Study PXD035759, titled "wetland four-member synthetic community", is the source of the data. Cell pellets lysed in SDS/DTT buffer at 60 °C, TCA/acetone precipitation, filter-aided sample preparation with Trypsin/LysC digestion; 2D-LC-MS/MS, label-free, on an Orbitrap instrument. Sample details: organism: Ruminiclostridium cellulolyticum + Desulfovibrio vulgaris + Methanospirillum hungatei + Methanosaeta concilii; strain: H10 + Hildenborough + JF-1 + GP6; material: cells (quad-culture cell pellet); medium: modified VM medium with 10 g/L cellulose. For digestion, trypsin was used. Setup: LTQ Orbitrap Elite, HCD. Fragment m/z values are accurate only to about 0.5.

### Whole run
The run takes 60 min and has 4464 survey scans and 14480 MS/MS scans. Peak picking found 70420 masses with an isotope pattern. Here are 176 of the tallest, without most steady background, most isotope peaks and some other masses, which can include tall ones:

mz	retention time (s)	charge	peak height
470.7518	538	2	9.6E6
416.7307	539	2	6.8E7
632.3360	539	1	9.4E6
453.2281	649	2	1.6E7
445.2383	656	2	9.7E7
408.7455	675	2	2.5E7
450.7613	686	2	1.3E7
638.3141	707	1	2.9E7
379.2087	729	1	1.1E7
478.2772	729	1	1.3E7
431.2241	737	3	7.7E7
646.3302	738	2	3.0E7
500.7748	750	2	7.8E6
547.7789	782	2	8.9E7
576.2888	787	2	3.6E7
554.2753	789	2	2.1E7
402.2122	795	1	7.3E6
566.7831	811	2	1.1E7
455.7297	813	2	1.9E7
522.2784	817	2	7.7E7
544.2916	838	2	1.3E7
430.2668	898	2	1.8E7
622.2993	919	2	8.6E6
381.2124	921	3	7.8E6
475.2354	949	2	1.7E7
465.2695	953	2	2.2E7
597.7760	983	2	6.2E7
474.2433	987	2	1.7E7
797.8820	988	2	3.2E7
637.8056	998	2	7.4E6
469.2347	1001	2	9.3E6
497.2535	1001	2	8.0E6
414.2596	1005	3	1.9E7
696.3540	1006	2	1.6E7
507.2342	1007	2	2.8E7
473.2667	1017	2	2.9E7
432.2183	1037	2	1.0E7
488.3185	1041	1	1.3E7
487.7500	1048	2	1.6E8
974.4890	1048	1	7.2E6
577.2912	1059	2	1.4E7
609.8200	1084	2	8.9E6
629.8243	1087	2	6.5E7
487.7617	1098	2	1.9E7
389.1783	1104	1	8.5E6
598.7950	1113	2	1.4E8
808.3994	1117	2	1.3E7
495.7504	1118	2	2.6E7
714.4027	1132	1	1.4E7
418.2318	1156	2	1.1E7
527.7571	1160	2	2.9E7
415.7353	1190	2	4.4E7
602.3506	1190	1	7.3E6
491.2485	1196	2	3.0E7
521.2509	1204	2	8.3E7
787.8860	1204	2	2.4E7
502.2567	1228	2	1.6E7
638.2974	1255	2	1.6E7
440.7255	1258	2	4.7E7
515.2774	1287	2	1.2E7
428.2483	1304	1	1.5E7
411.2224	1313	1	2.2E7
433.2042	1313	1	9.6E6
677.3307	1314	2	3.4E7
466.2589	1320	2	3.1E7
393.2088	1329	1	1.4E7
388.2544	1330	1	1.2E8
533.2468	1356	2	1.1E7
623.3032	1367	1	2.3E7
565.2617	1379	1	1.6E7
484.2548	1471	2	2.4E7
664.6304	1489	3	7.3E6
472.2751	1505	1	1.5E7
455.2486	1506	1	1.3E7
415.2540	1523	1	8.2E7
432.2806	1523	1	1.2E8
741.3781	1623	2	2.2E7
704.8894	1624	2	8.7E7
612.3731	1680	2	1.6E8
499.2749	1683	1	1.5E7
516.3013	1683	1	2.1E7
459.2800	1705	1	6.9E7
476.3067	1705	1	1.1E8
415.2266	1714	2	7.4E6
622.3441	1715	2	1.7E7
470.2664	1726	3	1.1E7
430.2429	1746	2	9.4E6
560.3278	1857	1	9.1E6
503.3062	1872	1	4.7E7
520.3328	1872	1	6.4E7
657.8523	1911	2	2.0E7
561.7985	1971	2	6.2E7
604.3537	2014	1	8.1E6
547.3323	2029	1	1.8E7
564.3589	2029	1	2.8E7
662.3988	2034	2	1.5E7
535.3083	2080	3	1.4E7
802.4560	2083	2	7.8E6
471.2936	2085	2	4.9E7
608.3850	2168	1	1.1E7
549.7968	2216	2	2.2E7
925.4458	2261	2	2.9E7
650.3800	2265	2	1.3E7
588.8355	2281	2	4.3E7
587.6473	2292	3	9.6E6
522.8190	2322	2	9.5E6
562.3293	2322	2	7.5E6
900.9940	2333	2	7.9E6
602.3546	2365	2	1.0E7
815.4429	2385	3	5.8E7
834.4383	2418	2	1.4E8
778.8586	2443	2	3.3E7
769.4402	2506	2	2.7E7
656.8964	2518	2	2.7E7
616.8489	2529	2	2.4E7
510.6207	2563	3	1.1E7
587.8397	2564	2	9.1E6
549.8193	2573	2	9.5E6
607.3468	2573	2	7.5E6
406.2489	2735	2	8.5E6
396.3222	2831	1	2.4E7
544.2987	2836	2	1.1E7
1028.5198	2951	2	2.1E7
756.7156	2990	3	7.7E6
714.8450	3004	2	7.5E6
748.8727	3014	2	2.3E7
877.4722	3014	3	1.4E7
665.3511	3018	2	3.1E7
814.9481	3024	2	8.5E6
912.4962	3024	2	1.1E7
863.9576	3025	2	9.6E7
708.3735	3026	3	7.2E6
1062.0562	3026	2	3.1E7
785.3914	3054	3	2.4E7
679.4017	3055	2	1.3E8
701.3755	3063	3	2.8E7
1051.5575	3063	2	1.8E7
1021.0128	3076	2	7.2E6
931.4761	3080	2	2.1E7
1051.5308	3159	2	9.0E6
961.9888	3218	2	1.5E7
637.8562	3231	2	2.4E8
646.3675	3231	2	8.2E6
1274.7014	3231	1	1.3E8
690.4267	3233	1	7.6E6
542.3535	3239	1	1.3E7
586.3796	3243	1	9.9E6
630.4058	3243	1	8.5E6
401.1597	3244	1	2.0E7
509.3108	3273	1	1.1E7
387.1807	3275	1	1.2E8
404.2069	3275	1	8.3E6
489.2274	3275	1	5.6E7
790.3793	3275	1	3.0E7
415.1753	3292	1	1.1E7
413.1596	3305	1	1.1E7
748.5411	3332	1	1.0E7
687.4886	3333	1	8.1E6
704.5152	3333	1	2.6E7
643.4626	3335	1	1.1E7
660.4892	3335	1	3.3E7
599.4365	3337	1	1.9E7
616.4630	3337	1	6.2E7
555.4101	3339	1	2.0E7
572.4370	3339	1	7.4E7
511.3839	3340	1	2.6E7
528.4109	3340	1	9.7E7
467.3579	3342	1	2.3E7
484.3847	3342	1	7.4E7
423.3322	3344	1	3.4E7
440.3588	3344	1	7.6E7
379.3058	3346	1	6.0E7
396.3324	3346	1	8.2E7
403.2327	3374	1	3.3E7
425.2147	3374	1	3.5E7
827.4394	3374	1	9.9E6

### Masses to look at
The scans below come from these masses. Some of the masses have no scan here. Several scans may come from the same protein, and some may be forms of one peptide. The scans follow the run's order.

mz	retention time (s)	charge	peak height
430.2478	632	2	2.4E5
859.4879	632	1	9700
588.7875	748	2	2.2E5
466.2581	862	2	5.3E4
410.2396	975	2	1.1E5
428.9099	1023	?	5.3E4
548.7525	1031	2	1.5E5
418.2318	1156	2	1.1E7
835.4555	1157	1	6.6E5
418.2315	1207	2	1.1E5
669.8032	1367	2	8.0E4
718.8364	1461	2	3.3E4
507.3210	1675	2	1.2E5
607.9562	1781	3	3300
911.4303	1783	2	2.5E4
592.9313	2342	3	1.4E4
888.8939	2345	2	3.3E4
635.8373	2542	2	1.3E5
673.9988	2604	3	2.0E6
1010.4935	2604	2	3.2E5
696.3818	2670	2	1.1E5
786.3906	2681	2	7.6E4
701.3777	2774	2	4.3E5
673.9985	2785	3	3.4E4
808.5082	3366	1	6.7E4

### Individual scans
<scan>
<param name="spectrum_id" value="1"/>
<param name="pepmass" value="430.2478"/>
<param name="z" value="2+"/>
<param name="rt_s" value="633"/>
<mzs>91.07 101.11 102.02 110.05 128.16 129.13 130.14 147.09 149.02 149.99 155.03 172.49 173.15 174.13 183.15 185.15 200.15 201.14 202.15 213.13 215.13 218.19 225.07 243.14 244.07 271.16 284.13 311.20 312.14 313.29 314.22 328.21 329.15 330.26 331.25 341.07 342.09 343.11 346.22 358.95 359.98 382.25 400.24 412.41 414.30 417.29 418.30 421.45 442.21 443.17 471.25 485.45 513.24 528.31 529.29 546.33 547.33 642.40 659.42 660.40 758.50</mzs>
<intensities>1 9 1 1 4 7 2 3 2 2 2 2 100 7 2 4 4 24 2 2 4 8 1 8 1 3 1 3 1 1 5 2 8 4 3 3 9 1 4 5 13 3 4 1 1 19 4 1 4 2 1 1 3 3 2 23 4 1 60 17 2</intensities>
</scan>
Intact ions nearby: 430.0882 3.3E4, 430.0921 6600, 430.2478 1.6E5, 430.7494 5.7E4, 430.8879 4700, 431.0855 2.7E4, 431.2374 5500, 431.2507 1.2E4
Assigned peaks: {"y1 +K": 147.09, "y2 +A": 218.19, "y3 +Q": 346.22, "y4 +A": 417.29, "y5 +E": 546.33, "y6 +I": 659.42, "b2 +TV": 201.14, "b3 +I": 314.22, "y1-H2O": 129.13, "y2-H2O": 200.15, "y3-H2O": 328.21, "y3-NH3": 329.15, "y4-NH3": 400.24, "y5-H2O": 528.31, "a2": 173.15, "y4+i": 418.30, "y5+i": 547.33, "y6+i": 660.40}
Possible sequences:
1) TVIEAQAK | 99%

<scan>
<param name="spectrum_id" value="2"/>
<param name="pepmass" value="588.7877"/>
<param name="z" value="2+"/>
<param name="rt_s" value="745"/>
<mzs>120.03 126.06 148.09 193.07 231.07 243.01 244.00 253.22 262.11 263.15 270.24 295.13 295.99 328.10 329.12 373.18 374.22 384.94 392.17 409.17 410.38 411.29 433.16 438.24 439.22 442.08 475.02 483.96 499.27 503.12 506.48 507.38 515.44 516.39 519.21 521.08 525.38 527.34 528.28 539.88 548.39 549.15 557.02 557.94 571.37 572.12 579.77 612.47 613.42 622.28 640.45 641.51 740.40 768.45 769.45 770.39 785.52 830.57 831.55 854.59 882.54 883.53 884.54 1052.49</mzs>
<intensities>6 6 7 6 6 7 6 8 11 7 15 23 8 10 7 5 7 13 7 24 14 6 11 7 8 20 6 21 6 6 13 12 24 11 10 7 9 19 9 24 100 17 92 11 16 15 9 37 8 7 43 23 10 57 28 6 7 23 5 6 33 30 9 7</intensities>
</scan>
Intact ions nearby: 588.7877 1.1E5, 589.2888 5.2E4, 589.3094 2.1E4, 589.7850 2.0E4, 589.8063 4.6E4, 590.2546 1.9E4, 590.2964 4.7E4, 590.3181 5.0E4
Assigned peaks: {"y1 +E": 148.09, "y2 +M(ox)": 295.13, "y3 +N": 409.17, "b2 +IR": 270.24, "b4 +EQ": 527.34, "b5 +I": 640.45, "b6 +Q": 768.45, "b6(2+)": 384.94, "b7 +N": 882.54, "b8(2+) +M(ox)": 515.44, "y3-NH3": 392.17, "y4-H2O": 519.21, "b2-NH3": 253.22, "a4": 499.27, "a7": 854.59, "parent-H2O(2+)": 579.77, "b4+i": 528.28, "b5+i": 641.51, "b6+i": 769.45}
Possible sequences:
1) IREQIQNM(ox)E | 99%

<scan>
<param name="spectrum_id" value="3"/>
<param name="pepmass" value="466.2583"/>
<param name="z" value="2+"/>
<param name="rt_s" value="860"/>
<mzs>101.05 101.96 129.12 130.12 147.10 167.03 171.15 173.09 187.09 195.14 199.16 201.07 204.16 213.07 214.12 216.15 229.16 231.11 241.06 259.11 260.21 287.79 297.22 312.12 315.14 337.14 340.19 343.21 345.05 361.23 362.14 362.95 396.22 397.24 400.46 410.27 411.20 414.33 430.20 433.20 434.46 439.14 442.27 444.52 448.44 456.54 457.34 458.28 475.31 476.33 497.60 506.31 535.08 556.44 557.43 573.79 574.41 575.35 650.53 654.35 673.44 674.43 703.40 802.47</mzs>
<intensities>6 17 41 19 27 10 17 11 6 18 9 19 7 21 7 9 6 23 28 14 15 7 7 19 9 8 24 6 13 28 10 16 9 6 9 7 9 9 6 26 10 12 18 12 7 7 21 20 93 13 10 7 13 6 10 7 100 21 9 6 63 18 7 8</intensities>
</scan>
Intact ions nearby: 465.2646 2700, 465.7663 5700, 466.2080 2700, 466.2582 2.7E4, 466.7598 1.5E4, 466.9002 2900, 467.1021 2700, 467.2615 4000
Assigned peaks: {"y1 +K": 147.10, "y2 +I": 260.21, "y3 +T": 361.23, "y4 +N": 475.31, "y5 +V": 574.41, "y5(2+)": 287.79, "y6 +V": 673.44, "y7 +E": 802.47, "b2 +EE": 259.11, "y1-H2O": 129.12, "y3-H2O": 343.21, "y5-H2O": 556.44, "b2-H2O": 241.06, "b3-H2O": 340.19, "b4-H2O": 439.14, "b6-H2O": 654.35, "a2": 231.11, "y3+i": 362.14, "y4+i": 476.33, "y5+i": 575.35, "y6+i": 674.43}
Possible sequences:
1) EEVVNTIK | 99%

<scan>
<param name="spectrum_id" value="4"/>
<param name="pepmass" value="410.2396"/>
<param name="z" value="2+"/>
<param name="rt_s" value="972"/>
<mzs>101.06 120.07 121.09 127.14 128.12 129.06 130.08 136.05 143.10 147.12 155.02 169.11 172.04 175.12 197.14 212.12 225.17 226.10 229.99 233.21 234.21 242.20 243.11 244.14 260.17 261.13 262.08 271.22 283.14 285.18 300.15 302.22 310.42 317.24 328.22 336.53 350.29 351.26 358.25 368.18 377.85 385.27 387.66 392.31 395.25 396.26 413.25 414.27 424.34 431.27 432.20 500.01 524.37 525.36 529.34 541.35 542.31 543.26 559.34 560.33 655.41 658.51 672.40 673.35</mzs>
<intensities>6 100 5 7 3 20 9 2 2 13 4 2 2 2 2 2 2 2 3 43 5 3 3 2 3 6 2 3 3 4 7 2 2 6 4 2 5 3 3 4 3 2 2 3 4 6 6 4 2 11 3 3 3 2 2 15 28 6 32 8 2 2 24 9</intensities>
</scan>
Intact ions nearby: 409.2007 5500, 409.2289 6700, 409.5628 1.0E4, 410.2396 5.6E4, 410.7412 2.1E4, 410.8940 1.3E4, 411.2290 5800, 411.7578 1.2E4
Assigned peaks: {"y1 +K": 147.12, "y2 +I": 260.17, "y3 +G": 317.24, "y4 +N": 431.27, "y5 +Q": 559.34, "y6 +L": 672.40, "b2 +FL": 261.13, "y1-H2O": 129.06, "y2-H2O": 242.20, "y5-H2O": 541.35, "a2": 233.21, "b5-H2O or y5-NH3": 542.31, "y4+i": 432.20}
Possible sequences:
1) FLQNGIK | 99%

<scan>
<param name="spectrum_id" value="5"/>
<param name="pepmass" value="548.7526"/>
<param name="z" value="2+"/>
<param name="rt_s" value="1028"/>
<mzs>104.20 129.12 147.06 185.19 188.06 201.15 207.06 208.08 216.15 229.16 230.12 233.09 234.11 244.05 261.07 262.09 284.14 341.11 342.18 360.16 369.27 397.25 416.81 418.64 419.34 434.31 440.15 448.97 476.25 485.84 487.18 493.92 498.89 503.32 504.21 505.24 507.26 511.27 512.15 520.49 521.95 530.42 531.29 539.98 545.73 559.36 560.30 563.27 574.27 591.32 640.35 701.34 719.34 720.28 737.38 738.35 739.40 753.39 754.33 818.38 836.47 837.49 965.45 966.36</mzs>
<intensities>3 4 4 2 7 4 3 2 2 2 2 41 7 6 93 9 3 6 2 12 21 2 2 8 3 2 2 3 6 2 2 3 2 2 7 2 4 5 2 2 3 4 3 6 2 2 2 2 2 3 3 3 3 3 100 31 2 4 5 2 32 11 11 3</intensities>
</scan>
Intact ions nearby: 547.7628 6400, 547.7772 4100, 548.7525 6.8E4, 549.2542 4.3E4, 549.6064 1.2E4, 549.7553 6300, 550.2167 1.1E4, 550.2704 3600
Assigned peaks: {"y1 +K": 147.06, "y2 +S": 234.11, "y3 +Y": 397.25, "y4 +N": 511.27, "y5 +E": 640.35, "y6 +P": 737.38, "y6(2+)": 369.27, "y7 +V": 836.47, "y7(2+)": 418.64, "y8 +E": 965.45, "b2 +ME": 261.07, "b3 +V": 360.16, "y1-H2O": 129.12, "y2-H2O": 216.15, "y6-H2O": 719.34, "y6-NH3": 720.28, "y7-H2O": 818.38, "a2": 233.09, "y4+i": 512.15, "y6+i": 738.35, "y7+i": 837.49, "y8+i": 966.36}
Possible sequences:
1) MEVPENYSK | 99%

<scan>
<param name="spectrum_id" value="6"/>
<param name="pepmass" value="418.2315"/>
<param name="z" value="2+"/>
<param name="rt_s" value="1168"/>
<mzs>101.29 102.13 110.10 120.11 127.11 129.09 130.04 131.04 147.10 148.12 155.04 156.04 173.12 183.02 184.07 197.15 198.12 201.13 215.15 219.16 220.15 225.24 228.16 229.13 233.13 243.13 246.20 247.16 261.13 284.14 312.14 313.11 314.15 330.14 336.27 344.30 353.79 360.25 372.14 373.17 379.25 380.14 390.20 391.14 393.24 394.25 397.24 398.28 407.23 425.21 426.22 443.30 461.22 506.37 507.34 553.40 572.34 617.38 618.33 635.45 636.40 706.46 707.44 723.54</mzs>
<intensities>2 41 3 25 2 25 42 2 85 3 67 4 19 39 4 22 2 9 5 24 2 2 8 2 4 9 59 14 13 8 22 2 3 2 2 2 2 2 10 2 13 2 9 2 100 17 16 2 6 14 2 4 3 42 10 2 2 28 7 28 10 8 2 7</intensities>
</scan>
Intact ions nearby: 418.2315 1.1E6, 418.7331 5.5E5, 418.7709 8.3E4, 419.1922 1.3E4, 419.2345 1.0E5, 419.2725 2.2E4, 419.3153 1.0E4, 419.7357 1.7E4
Assigned peaks: {"y1 +K": 147.10, "y2 +V": 246.20, "y3 +F": 393.24, "y4 +I": 506.37, "y5 +E": 635.45, "y6 +A": 706.46, "b2 +EA": 201.13, "b3 +E": 330.14, "b4 +I": 443.30, "y1-H2O": 129.09, "y2-H2O": 228.16, "y5-H2O": 617.38, "b2-H2O": 183.02, "b3-H2O": 312.14, "b4-H2O": 425.21, "a1": 102.13, "a2": 173.12, "imm(F)": 120.11, "y3+i": 394.25, "b4-H2O+i": 426.22, "y4+i": 507.34, "y5+i": 636.40, "y6+i": 707.44}
Possible sequences:
1) EAEIFVK | 99%

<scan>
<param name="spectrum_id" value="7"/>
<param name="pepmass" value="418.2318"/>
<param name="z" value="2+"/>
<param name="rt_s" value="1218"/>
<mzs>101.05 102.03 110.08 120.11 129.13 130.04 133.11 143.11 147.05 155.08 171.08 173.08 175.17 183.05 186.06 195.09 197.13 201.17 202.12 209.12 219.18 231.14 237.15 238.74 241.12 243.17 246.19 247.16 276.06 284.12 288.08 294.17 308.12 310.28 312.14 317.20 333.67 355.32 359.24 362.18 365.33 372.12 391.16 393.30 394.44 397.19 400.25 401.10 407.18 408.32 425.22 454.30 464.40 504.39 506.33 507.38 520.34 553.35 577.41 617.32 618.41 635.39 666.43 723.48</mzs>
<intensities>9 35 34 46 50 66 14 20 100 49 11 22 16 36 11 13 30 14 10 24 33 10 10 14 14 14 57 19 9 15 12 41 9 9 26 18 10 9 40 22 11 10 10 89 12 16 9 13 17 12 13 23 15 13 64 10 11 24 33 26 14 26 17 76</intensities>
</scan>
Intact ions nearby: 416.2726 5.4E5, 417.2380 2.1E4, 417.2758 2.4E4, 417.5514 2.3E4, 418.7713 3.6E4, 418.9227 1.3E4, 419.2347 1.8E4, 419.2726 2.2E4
The same precursor as scan 6. Recurring here: that scan's b2, y1, y2, y3, y4 and y5.
Assigned peaks: {"y1 +K": 147.05, "y2 +V": 246.19, "y3 +F": 393.30, "y4 +I": 506.33, "y5 +E": 635.39, "b2 +EA": 201.17, "y1-H2O": 129.13, "b2-H2O": 183.05, "b3-H2O": 312.14, "b4-H2O": 425.22, "a1": 102.03, "a2": 173.08, "imm(F)": 120.11, "y3+i": 394.44, "y4+i": 507.38}
Possible sequences:
1) EAEIFVK | 99%

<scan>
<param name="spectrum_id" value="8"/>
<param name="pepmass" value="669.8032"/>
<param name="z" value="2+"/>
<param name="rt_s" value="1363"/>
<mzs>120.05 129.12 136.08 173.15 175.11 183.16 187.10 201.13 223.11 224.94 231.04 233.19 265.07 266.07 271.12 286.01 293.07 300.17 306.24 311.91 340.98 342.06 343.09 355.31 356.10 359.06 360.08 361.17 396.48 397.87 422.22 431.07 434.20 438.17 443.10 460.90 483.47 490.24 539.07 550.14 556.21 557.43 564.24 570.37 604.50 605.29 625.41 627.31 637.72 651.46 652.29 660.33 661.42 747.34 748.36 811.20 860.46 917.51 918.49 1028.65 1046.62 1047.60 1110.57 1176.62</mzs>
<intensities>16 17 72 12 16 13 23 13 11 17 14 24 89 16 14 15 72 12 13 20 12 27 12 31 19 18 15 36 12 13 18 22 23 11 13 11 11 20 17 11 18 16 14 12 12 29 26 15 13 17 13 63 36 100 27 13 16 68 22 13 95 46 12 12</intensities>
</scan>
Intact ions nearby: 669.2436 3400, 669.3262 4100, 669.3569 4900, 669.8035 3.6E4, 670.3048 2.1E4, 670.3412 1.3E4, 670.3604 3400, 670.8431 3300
Assigned peaks: {"y1 +R": 175.11, "y2 +M": 306.24, "y3 +Q": 434.20, "y5 +PE": 660.33, "y6 +S": 747.34, "y7 +L": 860.46, "y8 +G": 917.51, "y9 +E": 1046.62, "b2 +YE": 293.07, "b3 +E": 422.22, "a2": 265.07, "a5": 564.24, "y5+i": 661.42, "y6+i": 748.36, "y8+i": 918.49, "y9+i": 1047.60}
Possible sequences:
1) YEEGLSPEQMR | 99%

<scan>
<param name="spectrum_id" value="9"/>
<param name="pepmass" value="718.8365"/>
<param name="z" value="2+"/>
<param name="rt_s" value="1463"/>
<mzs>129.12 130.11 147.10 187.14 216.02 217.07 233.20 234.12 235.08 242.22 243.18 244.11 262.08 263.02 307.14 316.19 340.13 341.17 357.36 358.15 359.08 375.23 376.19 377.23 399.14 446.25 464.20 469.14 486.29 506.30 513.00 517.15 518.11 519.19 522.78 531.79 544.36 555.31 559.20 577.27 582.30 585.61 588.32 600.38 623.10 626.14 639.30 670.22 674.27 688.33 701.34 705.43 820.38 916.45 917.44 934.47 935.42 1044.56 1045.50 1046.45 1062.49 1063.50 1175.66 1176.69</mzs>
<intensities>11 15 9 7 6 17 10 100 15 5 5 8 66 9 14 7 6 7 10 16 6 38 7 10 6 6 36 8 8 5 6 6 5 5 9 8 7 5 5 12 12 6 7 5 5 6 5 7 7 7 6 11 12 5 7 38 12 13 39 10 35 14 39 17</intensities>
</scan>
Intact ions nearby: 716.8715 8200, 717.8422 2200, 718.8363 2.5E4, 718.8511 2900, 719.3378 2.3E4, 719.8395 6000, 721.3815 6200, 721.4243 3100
Assigned peaks: {"y1 +K": 147.10, "y3 +DD": 377.23, "y4 +S": 464.20, "y5 +L": 577.27, "y6 +Q": 705.43, "y7 +D": 820.38, "y8 +N": 934.47, "y9 +Q": 1062.49, "y9(2+)": 531.79, "y10 +I": 1175.66, "y10(2+)": 588.32, "b3 +NFI": 375.23, "y1-H2O": 129.12, "y1-NH3": 130.11, "y4-H2O": 446.25, "y5-H2O": 559.20, "y6-NH3": 688.33, "y8-H2O": 916.45, "y8-NH3": 917.44, "y9-H2O": 1044.56, "y9-NH3": 1045.50, "y9-H2O(2+)": 522.78, "b3-H2O": 357.36, "b3-NH3": 358.15, "b4-NH3": 486.29, "b5-NH3": 600.38, "a2": 234.12, "b2-H2O or y2-H2O": 244.11, "y2 or b2": 262.08, "b3+i": 376.19, "y8+i": 935.42, "y9-NH3+i": 1046.45, "y9+i": 1063.50, "y10+i": 1176.69}
Possible sequences:
1) NFIQNDQLSDDK | 99%

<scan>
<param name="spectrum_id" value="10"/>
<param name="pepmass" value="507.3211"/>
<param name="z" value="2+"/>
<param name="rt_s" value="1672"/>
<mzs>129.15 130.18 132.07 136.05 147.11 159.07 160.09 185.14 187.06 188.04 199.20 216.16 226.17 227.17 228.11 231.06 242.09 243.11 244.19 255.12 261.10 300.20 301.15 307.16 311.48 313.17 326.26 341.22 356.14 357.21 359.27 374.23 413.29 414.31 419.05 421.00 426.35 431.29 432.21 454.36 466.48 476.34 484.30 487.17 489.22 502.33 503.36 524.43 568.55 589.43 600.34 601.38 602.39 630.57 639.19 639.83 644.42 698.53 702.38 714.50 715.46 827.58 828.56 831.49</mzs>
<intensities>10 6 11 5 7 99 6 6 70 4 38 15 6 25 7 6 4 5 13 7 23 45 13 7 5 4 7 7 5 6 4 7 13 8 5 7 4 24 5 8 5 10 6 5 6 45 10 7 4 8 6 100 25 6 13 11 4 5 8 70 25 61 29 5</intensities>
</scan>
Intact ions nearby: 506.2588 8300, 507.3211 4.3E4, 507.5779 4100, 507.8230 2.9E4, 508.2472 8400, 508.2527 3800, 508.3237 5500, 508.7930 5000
Assigned peaks: {"y1 +K": 147.11, "y2 +N": 261.10, "y3 +I": 374.23, "y4 +G": 431.29, "y5 +A": 502.33, "y6 +V": 601.38, "y7 +I": 714.50, "y8 +I": 827.58, "b2 +SV": 187.06, "b3 +I": 300.20, "b4 +I": 413.29, "y1-H2O": 129.15, "y2-H2O": 243.11, "y2-NH3": 244.19, "y3-NH3": 357.21, "a2": 159.07, "y4+i": 432.21, "y5+i": 503.36, "y6+i": 602.39, "y7+i": 715.46, "y8+i": 828.56}
Possible sequences:
1) SVIIVAGINK | 99%

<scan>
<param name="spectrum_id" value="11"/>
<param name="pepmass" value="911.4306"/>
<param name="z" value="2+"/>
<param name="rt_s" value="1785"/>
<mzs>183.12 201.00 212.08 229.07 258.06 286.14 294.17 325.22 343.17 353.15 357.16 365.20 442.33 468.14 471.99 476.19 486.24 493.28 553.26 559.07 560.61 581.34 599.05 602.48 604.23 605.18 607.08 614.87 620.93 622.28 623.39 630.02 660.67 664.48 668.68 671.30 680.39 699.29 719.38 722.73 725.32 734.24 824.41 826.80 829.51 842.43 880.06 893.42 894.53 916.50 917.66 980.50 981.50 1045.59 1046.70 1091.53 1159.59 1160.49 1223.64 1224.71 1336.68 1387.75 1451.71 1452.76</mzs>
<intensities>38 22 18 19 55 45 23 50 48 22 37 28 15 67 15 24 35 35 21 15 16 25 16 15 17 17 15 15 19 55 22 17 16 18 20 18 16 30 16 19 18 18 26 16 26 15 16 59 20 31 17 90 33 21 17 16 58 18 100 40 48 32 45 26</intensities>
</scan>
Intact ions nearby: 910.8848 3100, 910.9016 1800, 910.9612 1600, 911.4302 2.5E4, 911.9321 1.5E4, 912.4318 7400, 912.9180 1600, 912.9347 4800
Assigned peaks: {"y2 +M(ox)K": 294.17, "y3 +A": 365.20, "y4 +Q": 493.28, "y5 +E": 622.28, "y8 +GTI": 893.42, "y9 +S": 980.50, "y11 +NE": 1223.64, "y12 +I": 1336.68, "y13 +D": 1451.71, "b2 +EA": 201.00, "b3 +G": 258.06, "b5 +ID": 486.24, "b8 +INE": 842.43, "y4-NH3": 476.19, "y10-H2O": 1091.53, "b2-H2O": 183.12, "b4-H2O": 353.15, "b5-H2O": 468.14, "b6-H2O": 581.34, "b8-H2O": 824.41, "a4": 343.17, "y5+i": 623.39, "y8+i": 894.53, "y9+i": 981.50, "y11+i": 1224.71, "y13+i": 1452.76}
Possible sequences:
1) EAGIDINESGTIEQAM(ox)K | 99%

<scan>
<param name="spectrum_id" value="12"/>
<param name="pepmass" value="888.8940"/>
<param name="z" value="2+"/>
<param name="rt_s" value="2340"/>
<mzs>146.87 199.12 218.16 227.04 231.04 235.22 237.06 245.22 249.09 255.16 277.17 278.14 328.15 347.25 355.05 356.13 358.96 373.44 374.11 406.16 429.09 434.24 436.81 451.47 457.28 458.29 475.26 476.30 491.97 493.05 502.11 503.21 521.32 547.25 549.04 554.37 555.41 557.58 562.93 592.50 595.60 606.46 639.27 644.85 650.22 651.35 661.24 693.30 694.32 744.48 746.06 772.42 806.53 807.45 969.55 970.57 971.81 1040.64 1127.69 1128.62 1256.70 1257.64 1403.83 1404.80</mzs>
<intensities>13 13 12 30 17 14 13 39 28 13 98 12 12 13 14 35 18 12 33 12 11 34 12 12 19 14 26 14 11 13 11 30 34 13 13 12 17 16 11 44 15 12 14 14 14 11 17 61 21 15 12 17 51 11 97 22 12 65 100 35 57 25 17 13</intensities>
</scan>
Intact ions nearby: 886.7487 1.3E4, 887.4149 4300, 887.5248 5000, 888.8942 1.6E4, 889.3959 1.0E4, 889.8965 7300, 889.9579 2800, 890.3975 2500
Assigned peaks: {"y2 +AK": 218.16, "y3 +E": 347.25, "y4 +S": 434.24, "y6 +AS": 592.50, "y7 +T": 693.30, "y8 +L": 806.53, "y9 +Y": 969.55, "y10 +A": 1040.64, "y11 +S": 1127.69, "y12 +E": 1256.70, "y13 +F": 1403.83, "b2 +ED": 245.22, "b3 +E": 374.11, "b5 +FE": 650.22, "b3-H2O": 356.13, "b4-H2O": 503.21, "y5 or b4": 521.32, "y7+i": 694.32, "y8+i": 807.45, "y9+i": 970.57, "y11+i": 1128.62, "y12+i": 1257.64, "y13+i": 1404.80}
Possible sequences:
1) EDEFESAYLTASSEAK | 99%

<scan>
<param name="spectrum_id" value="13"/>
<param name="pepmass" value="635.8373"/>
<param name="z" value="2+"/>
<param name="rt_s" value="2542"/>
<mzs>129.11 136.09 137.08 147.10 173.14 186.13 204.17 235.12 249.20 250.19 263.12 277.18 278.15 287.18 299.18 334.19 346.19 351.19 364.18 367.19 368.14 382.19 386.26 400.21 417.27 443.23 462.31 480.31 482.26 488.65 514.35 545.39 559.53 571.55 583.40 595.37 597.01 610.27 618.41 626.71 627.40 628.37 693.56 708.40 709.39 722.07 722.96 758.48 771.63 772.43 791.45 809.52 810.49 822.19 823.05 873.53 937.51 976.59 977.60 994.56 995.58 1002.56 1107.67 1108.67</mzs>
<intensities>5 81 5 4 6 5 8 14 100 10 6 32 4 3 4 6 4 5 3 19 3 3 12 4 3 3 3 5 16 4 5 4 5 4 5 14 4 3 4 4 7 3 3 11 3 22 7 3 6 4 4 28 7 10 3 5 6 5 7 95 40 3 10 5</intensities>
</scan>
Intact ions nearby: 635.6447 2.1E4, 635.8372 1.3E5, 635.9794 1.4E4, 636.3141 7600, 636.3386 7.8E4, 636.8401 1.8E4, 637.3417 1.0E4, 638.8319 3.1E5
Assigned peaks: {"y1 +K": 147.10, "y2 +G": 204.17, "y3 +Y": 367.19, "y4 +D": 482.26, "y5 +L": 595.37, "y6 +L": 708.40, "y7 +T": 809.52, "y8 +Q": 937.51, "y9 +G": 994.56, "y10 +L": 1107.67, "b2 +YL": 277.18, "b3 +G": 334.19, "b4 +Q": 462.31, "y1-H2O": 129.11, "y2-H2O": 186.13, "y7-H2O": 791.45, "y9-H2O": 976.59, "y9-NH3": 977.60, "a2": 249.20, "y3+i": 368.14, "y6+i": 709.39, "y7+i": 810.49, "y9+i": 995.58, "y10+i": 1108.67}
Possible sequences:
1) YLGQTLLDYGK | 99%

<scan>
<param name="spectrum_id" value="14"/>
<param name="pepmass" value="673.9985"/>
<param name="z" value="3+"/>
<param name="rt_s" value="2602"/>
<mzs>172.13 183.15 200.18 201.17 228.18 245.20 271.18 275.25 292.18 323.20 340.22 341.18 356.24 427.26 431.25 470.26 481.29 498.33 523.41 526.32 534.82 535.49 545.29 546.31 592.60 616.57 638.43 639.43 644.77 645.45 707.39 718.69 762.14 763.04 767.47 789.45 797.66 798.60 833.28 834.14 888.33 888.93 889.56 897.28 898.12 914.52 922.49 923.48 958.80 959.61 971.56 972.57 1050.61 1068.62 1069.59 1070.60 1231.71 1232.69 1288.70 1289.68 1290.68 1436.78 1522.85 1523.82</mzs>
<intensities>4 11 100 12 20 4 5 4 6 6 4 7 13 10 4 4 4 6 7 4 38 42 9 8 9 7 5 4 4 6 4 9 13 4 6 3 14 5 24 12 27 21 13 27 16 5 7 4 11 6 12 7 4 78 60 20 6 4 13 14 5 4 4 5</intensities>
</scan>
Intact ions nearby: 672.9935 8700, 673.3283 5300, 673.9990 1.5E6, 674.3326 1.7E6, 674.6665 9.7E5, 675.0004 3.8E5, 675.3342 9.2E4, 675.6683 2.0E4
Assigned peaks: {"y2 +KK": 275.25, "y4 +TF": 523.41, "y5 +D": 638.43, "y6 +E": 767.47, "y7 +F": 914.52, "y8 +G": 971.56, "y9 +P": 1068.62, "y9(2+)": 534.82, "y10 +Y": 1231.71, "y10(2+)": 616.57, "y11 +G": 1288.70, "y11(2+)": 644.77, "y12(2+) +F": 718.69, "y13 +S": 1522.85, "y13(2+)": 762.14, "y14(2+) +A": 797.66, "y15(2+) +A": 833.28, "y16(2+) +Q": 897.28, "b2 +NI": 228.18, "b3 +Q": 356.24, "b4 +A": 427.26, "b5 +A": 498.33, "b8 +SFG": 789.45, "y9-H2O": 1050.61, "b5-NH3": 481.29, "a2": 200.18, "y16-H2O(2+) or y16-NH3(2+)": 888.33, "y8+i": 972.57, "y9+i": 1069.59, "y10+i": 1232.69, "y13+i": 1523.82}
Possible sequences:
1) NIQAASFGYPGFEDTFKK | 99%

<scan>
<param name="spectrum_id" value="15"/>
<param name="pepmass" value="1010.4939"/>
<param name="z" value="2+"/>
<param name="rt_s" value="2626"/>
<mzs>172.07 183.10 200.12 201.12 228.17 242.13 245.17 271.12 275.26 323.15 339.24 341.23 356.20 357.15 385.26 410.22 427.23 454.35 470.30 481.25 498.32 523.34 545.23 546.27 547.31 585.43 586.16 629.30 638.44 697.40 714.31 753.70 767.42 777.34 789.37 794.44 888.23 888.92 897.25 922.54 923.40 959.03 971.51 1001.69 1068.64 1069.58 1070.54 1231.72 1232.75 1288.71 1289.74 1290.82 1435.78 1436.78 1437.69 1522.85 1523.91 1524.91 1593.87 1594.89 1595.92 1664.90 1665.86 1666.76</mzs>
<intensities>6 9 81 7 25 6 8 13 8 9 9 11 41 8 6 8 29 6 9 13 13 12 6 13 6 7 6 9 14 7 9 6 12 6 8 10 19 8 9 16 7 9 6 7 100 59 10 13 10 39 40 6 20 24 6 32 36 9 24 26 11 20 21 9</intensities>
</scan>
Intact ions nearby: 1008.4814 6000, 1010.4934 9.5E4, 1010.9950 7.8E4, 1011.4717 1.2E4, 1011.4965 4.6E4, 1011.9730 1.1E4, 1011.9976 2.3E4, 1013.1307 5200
Same neutral mass as scan 14, in a different charge state and at about the same time. The peaks in common include scan 14's y5, y6, y8, y9, y10, y11, y13 and y16(2+).
Assigned peaks: {"y2 +KK": 275.26, "y4 +TF": 523.34, "y5 +D": 638.44, "y6 +E": 767.42, "y8 +GF": 971.51, "y9 +P": 1068.64, "y10 +Y": 1231.72, "y11 +G": 1288.71, "y12 +F": 1435.78, "y13 +S": 1522.85, "y14 +A": 1593.87, "y15 +A": 1664.90, "y16(2+) +Q": 897.25, "b2 +NI": 228.17, "b3 +Q": 356.20, "b4 +A": 427.23, "b5 +A": 498.32, "b6 +S": 585.43, "b8 +FG": 789.37, "y16-H2O(2+)": 888.23, "b3-NH3": 339.24, "b4-NH3": 410.22, "b5-NH3": 481.25, "b7-H2O": 714.31, "a2": 200.12, "a5": 470.30, "parent-H2O(2+)": 1001.69, "b3+i": 357.15, "y9+i": 1069.58, "y10+i": 1232.75, "y13+i": 1523.91, "y14+i": 1594.89, "y15+i": 1665.86}
Possible sequences:
1) NIQAASFGYPGFEDTFKK | 99%

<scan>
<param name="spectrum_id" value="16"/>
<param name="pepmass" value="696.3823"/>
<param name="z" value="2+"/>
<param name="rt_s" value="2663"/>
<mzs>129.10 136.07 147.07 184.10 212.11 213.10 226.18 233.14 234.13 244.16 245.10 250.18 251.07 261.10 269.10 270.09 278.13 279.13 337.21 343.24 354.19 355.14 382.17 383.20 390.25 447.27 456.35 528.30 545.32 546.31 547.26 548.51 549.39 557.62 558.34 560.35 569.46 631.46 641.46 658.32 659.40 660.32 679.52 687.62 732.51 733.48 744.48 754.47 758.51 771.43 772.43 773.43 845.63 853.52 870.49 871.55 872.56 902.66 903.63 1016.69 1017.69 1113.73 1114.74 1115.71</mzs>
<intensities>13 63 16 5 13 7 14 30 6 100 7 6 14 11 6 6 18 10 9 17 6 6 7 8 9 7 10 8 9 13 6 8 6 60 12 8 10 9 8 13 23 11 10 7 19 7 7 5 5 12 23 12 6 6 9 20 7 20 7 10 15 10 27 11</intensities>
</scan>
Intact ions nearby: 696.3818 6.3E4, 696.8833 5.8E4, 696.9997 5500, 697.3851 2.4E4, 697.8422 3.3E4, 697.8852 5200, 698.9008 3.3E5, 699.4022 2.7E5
Assigned peaks: {"y1 +K": 147.07, "y2 +P": 244.16, "y3 +V": 343.24, "y4 +I": 456.35, "y5 +I": 569.46, "y6 +Y": 732.51, "y7 +L": 845.63, "y8 +G": 902.66, "y9 +N(deam)": 1017.69, "y10 +P": 1114.74, "y10(2+)": 557.62, "b2 +YN": 278.13, "b5 +PN(deam)G": 547.26, "y1-H2O": 129.10, "y2-H2O": 226.18, "b2-NH3": 261.10, "a2": 250.18, "parent-H2O(2+)": 687.62, "y6+i": 733.48, "y8+i": 903.63, "y10+i": 1115.71}
Possible sequences:
1) YNPN(deam)GLYIIVPK | 95%

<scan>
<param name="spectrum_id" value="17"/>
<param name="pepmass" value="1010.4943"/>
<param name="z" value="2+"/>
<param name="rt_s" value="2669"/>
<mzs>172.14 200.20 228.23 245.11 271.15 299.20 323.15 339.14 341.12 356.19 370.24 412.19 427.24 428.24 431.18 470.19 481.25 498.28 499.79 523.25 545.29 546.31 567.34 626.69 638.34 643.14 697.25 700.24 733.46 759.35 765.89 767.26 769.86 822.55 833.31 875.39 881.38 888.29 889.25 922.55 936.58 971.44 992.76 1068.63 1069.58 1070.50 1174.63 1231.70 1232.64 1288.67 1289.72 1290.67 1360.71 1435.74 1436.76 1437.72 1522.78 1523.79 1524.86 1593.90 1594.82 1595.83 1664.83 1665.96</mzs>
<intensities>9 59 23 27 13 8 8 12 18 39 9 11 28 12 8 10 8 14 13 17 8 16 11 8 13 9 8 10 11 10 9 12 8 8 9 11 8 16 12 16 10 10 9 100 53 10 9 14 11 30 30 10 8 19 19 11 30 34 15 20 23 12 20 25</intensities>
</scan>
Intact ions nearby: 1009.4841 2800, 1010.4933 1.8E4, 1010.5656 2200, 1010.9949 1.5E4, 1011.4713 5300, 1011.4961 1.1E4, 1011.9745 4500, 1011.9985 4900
Same neutral mass as scan 14, at another charge. Recurring here: that scan's b5, y4, y5, y8, y9, y10, y11 and y13.
Assigned peaks: {"y4": 523.25, "y5 +D": 638.34, "y8 +GFE": 971.44, "y9 +P": 1068.63, "y10 +Y": 1231.70, "y11 +G": 1288.67, "y12 +F": 1435.74, "y13 +S": 1522.78, "y14 +A": 1593.90, "y15 +A": 1664.83, "b2 +NI": 228.23, "b3 +Q": 356.19, "b4 +A": 427.24, "b5 +A": 498.28, "b3-NH3": 339.14, "b5-NH3": 481.25, "b6-H2O": 567.34, "a2": 200.20, "y9+i": 1069.58, "y10+i": 1232.64, "y11+i": 1289.72, "y12+i": 1436.76, "y13+i": 1523.79, "y14+i": 1594.82, "y15+i": 1665.96}
Possible sequences:
1) NIQAASFGYPGFEDTFKK | 99%

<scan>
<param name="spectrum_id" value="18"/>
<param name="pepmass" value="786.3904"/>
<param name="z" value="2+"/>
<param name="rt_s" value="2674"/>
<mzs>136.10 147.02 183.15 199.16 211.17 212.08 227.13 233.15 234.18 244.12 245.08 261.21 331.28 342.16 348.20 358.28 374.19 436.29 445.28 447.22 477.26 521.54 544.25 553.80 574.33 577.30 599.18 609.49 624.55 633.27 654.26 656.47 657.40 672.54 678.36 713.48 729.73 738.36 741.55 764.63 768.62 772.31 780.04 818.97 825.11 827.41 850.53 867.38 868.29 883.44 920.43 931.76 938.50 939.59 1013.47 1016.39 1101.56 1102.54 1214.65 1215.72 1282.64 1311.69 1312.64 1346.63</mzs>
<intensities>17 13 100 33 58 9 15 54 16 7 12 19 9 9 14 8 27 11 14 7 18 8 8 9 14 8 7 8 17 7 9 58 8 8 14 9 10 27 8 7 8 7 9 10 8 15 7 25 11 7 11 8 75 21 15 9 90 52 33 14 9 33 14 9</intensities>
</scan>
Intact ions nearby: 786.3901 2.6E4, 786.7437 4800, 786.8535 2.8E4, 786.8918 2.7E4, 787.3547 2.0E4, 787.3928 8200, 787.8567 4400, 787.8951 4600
Assigned peaks: {"y1 +K": 147.02, "y2 +S": 234.18, "y3 +N": 348.20, "y4 +E": 477.26, "y5 +F": 624.55, "y6 +N": 738.36, "y7 +E": 867.38, "y8 +A": 938.50, "y9 +Y": 1101.56, "y10 +L": 1214.65, "y11 +P": 1311.69, "y11(2+)": 656.47, "b2 +LF": 261.21, "b3 +P": 358.28, "y3-NH3": 331.28, "y7-NH3": 850.53, "y8-H2O": 920.43, "b2-NH3": 244.12, "a2": 233.15, "imm(Y)": 136.10, "y7+i": 868.29, "y8+i": 939.59, "y9+i": 1102.54, "y10+i": 1215.72, "y11+i": 1312.64}
Possible sequences:
1) LFPLYAENFENSK | 99%

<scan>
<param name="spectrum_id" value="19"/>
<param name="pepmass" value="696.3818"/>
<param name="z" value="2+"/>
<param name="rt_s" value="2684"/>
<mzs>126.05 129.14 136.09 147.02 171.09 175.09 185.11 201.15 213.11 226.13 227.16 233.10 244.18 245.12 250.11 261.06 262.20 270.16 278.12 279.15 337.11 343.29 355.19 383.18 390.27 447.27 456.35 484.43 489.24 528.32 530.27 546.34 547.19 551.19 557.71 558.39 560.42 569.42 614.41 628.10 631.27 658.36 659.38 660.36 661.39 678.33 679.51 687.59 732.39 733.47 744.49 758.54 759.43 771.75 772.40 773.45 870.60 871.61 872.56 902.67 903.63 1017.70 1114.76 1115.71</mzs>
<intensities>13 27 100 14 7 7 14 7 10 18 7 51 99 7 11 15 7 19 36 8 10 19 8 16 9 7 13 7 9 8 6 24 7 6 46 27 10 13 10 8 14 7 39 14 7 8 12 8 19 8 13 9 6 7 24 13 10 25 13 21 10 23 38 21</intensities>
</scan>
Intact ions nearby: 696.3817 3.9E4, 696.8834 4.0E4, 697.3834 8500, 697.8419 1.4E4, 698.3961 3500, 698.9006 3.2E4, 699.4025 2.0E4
Same precursor as scan 16 and at about the same time. Shared peaks include that scan's y3, y4, y5, y6, y8, y9, y10 and y10(2+).
Assigned peaks: {"y1 +K": 147.02, "y2 +P": 244.18, "y3 +V": 343.29, "y4 +I": 456.35, "y5 +I": 569.42, "y6 +Y": 732.39, "y8 +GL": 902.67, "y9 +N(deam)": 1017.70, "y10 +P": 1114.76, "y10(2+)": 557.71, "b2 +YN": 278.12, "b6": 660.36, "y1-H2O": 129.14, "y2-H2O": 226.13, "b2-NH3": 261.06, "b5-NH3": 530.27, "a2": 250.11, "parent-H2O(2+)": 687.59, "b6+i": 661.39, "y6+i": 733.47, "y8+i": 903.63, "y10+i": 1115.71}
Possible sequences:
1) YNPN(deam)GLYIIVPK | 90%

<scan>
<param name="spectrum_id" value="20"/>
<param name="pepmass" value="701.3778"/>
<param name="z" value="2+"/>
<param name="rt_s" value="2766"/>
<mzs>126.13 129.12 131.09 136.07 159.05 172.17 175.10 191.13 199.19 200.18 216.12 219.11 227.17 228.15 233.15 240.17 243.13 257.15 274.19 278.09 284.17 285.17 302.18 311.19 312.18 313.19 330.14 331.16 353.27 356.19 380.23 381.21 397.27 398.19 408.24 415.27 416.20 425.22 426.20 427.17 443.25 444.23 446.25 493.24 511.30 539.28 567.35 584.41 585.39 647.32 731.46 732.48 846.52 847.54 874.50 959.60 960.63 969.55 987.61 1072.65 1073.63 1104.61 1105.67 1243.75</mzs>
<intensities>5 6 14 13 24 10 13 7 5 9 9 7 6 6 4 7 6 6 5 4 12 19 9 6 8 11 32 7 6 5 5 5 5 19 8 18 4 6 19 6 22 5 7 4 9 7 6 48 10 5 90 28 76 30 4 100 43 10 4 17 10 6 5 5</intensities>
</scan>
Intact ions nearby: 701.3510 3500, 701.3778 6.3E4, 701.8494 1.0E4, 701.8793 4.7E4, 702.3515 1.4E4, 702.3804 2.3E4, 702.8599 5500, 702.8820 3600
Assigned peaks: {"y1 +R": 175.10, "y2 +V": 274.19, "y5 +PNV": 584.41, "y6 +F": 731.46, "y7 +D": 846.52, "y8 +L": 959.60, "y9 +I": 1072.65, "y11 +GN": 1243.75, "b2 +SA": 159.05, "b3 +G": 216.12, "b4 +N": 330.14, "b5 +I": 443.25, "y2-NH3": 257.15, "y3-NH3": 356.19, "y5-NH3": 567.35, "b4-H2O": 312.18, "b4-NH3": 313.19, "b5-H2O": 425.22, "b5-NH3": 426.20, "b6-NH3": 539.28, "a2": 131.09, "a4": 302.18, "a5": 415.27, "b5-NH3+i": 427.17, "b5+i": 444.23, "y5+i": 585.39, "y6+i": 732.48, "y7+i": 847.54, "y8+i": 960.63, "y9+i": 1073.63}
Possible sequences:
1) SAGNILDFPNVVR | 99%

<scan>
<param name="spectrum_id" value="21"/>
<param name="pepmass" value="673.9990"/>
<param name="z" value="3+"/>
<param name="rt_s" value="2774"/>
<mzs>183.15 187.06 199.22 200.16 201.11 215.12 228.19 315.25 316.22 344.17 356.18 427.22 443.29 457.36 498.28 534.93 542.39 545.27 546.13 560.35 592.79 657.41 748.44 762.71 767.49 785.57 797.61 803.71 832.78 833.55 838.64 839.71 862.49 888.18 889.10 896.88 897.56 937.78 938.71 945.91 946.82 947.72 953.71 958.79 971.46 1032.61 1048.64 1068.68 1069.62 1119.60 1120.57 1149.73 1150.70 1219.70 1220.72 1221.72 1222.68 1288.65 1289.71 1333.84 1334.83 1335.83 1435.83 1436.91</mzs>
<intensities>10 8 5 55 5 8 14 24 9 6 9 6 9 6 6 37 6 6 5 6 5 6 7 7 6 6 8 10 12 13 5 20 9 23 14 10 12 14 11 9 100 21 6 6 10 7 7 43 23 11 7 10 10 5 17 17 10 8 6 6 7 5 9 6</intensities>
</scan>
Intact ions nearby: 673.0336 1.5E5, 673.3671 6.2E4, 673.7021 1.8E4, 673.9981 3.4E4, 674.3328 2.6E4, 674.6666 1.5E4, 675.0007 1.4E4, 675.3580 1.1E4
Same neutral mass as scan 17, in a different charge state, but 2 min later. Shared peaks include that scan's b2, b3, b4, b5, y8, y9, y11 and y12.
Assigned peaks: {"y6": 767.49, "y8 +GF": 971.46, "y9 +P": 1068.68, "y9(2+)": 534.93, "y11 +GY": 1288.65, "y12 +F": 1435.83, "y14(2+) +AS": 797.61, "y15(2+) +A": 832.78, "y16(2+) +Q": 896.88, "b2 +NI": 228.19, "b3 +Q": 356.18, "b4 +A": 427.22, "b5 +A": 498.28, "b17(2+)": 937.78, "y16-H2O(2+)": 888.18, "b10-NH3": 1032.61, "a2": 200.16, "y9+i": 1069.62, "y11+i": 1289.71, "y12+i": 1436.91}
Possible sequences:
1) NIQAASFGYPGFEDTFKK | 99%

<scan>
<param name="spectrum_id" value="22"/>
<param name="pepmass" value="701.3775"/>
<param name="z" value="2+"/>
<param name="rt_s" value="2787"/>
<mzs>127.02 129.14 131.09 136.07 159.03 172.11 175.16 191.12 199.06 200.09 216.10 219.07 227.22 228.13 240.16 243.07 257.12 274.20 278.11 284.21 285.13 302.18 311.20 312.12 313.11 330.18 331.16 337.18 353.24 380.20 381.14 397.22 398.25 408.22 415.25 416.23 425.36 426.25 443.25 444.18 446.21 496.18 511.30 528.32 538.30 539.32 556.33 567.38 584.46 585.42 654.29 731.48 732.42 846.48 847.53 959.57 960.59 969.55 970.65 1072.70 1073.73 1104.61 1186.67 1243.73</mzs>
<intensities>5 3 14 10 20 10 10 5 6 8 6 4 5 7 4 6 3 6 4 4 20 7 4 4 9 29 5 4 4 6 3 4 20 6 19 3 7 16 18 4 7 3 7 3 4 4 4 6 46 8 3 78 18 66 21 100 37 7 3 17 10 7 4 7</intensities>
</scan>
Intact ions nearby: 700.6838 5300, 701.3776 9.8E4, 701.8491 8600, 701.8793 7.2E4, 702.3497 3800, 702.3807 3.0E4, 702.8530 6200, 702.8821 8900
Same precursor as scan 20 and at about the same time. Recurring here: scan 20's y1, y2, y5, y6, y7, y8, y9 and y11.
Assigned peaks: {"y1 +R": 175.16, "y2 +V": 274.20, "y5 +PNV": 584.46, "y6 +F": 731.48, "y7 +D": 846.48, "y8 +L": 959.57, "y9 +I": 1072.70, "y10 +N": 1186.67, "y11 +G": 1243.73, "b2 +SA": 159.03, "b3 +G": 216.10, "b4 +N": 330.18, "b5 +I": 443.25, "b6 +L": 556.33, "y2-NH3": 257.12, "y5-NH3": 567.38, "b3-NH3": 199.06, "b4-NH3": 313.11, "b5-H2O": 425.36, "b5-NH3": 426.25, "b6-H2O": 538.30, "b6-NH3": 539.32, "b7-NH3": 654.29, "a2": 131.09, "a4": 302.18, "a5": 415.25, "b5+i": 444.18, "y5+i": 585.42, "y6+i": 732.42, "y7+i": 847.53, "y8+i": 960.59, "y9+i": 1073.73}
Possible sequences:
1) SAGNILDFPNVVR | 99%

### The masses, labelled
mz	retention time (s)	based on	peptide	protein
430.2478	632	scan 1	TVIEAQAK	Extracellular solute-binding protein family 1 (B8I4H9)
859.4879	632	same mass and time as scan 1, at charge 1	TVIEAQAK	Extracellular solute-binding protein family 1 (B8I4H9)
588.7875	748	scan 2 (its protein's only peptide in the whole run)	IREQIQNM(ox)E	YicC domain protein (B8I300) (rests on one peptide)
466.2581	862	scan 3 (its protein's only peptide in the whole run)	EEVVNTIK	Hemerythrin-like metal-binding protein (B8I4K7) (rests on one peptide)
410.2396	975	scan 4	FLQNGIK	Extracellular solute-binding protein family 1 (B8I4H9)
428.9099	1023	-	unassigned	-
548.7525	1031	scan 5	MEVPENYSK	Sulfatase (B8I7S6)
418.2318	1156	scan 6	EAEIFVK	Extracellular solute-binding protein family 1 (B8I4H9)
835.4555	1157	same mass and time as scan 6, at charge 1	EAEIFVK	Extracellular solute-binding protein family 1 (B8I4H9)
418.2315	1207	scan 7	EAEIFVK	Extracellular solute-binding protein family 1 (B8I4H9)
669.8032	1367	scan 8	YEEGLSPEQMR	LUD domain-containing protein (B8I8V5)
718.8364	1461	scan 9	NFIQNDQLSDDK	Extracellular solute-binding protein family 1 (B8I4H9)
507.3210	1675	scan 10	SVIIVAGINK	LUD domain-containing protein (B8I8V5)
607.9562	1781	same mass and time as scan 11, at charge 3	EAGIDINESGTIEQAM(ox)K	Sulfatase (B8I7S6)
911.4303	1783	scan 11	EAGIDINESGTIEQAM(ox)K	Sulfatase (B8I7S6)
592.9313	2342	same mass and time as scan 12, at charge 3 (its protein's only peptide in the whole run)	EDEFESAYLTASSEAK	Biotin carboxylase (B8I940) (rests on one peptide)
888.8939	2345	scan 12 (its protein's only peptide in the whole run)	EDEFESAYLTASSEAK	Biotin carboxylase (B8I940) (rests on one peptide)
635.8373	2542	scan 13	YLGQTLLDYGK	Extracellular solute-binding protein family 1 (B8I4H9)
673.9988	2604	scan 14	NIQAASFGYPGFEDTFKK	Extracellular solute-binding protein family 1 (B8I4H9)
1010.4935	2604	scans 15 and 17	NIQAASFGYPGFEDTFKK	Extracellular solute-binding protein family 1 (B8I4H9)
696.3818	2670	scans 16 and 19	YNPN(deam)GLYIIVPK	Extracellular solute-binding protein family 1 (B8I4H9)
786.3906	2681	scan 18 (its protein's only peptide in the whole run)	LFPLYAENFENSK	Nitrilase/cyanide hydratase and apolipoprotein N-acyltransferase (B8I2S9) (rests on one peptide)
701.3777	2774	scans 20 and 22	SAGNILDFPNVVR	Sulfatase (B8I7S6)
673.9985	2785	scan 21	NIQAASFGYPGFEDTFKK	Extracellular solute-binding protein family 1 (B8I4H9)
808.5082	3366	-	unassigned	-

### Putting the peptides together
- Scans 1, 4, 6, 7, 9, 13, 14, 15, 16, 17, 19 and 21: 7 peptides of Extracellular solute-binding protein family 1 (Ccel_0145, B8I4H9). These scans cover residues 149-159, 348-359, 382-388, 402-413, 435-452, 469-476 and 485-491 of its 530 residues.
- Scans 5, 11, 20 and 22: 3 peptides of Sulfatase (Ccel_0704, B8I7S6). These scans cover residues 219-227, 502-518 and 531-543 of its 628 residues.
- Scans 8 and 10: 2 peptides of LUD domain-containing protein (Ccel_2993, B8I8V5). These scans cover residues 78-88 and 132-141 of its 224 residues.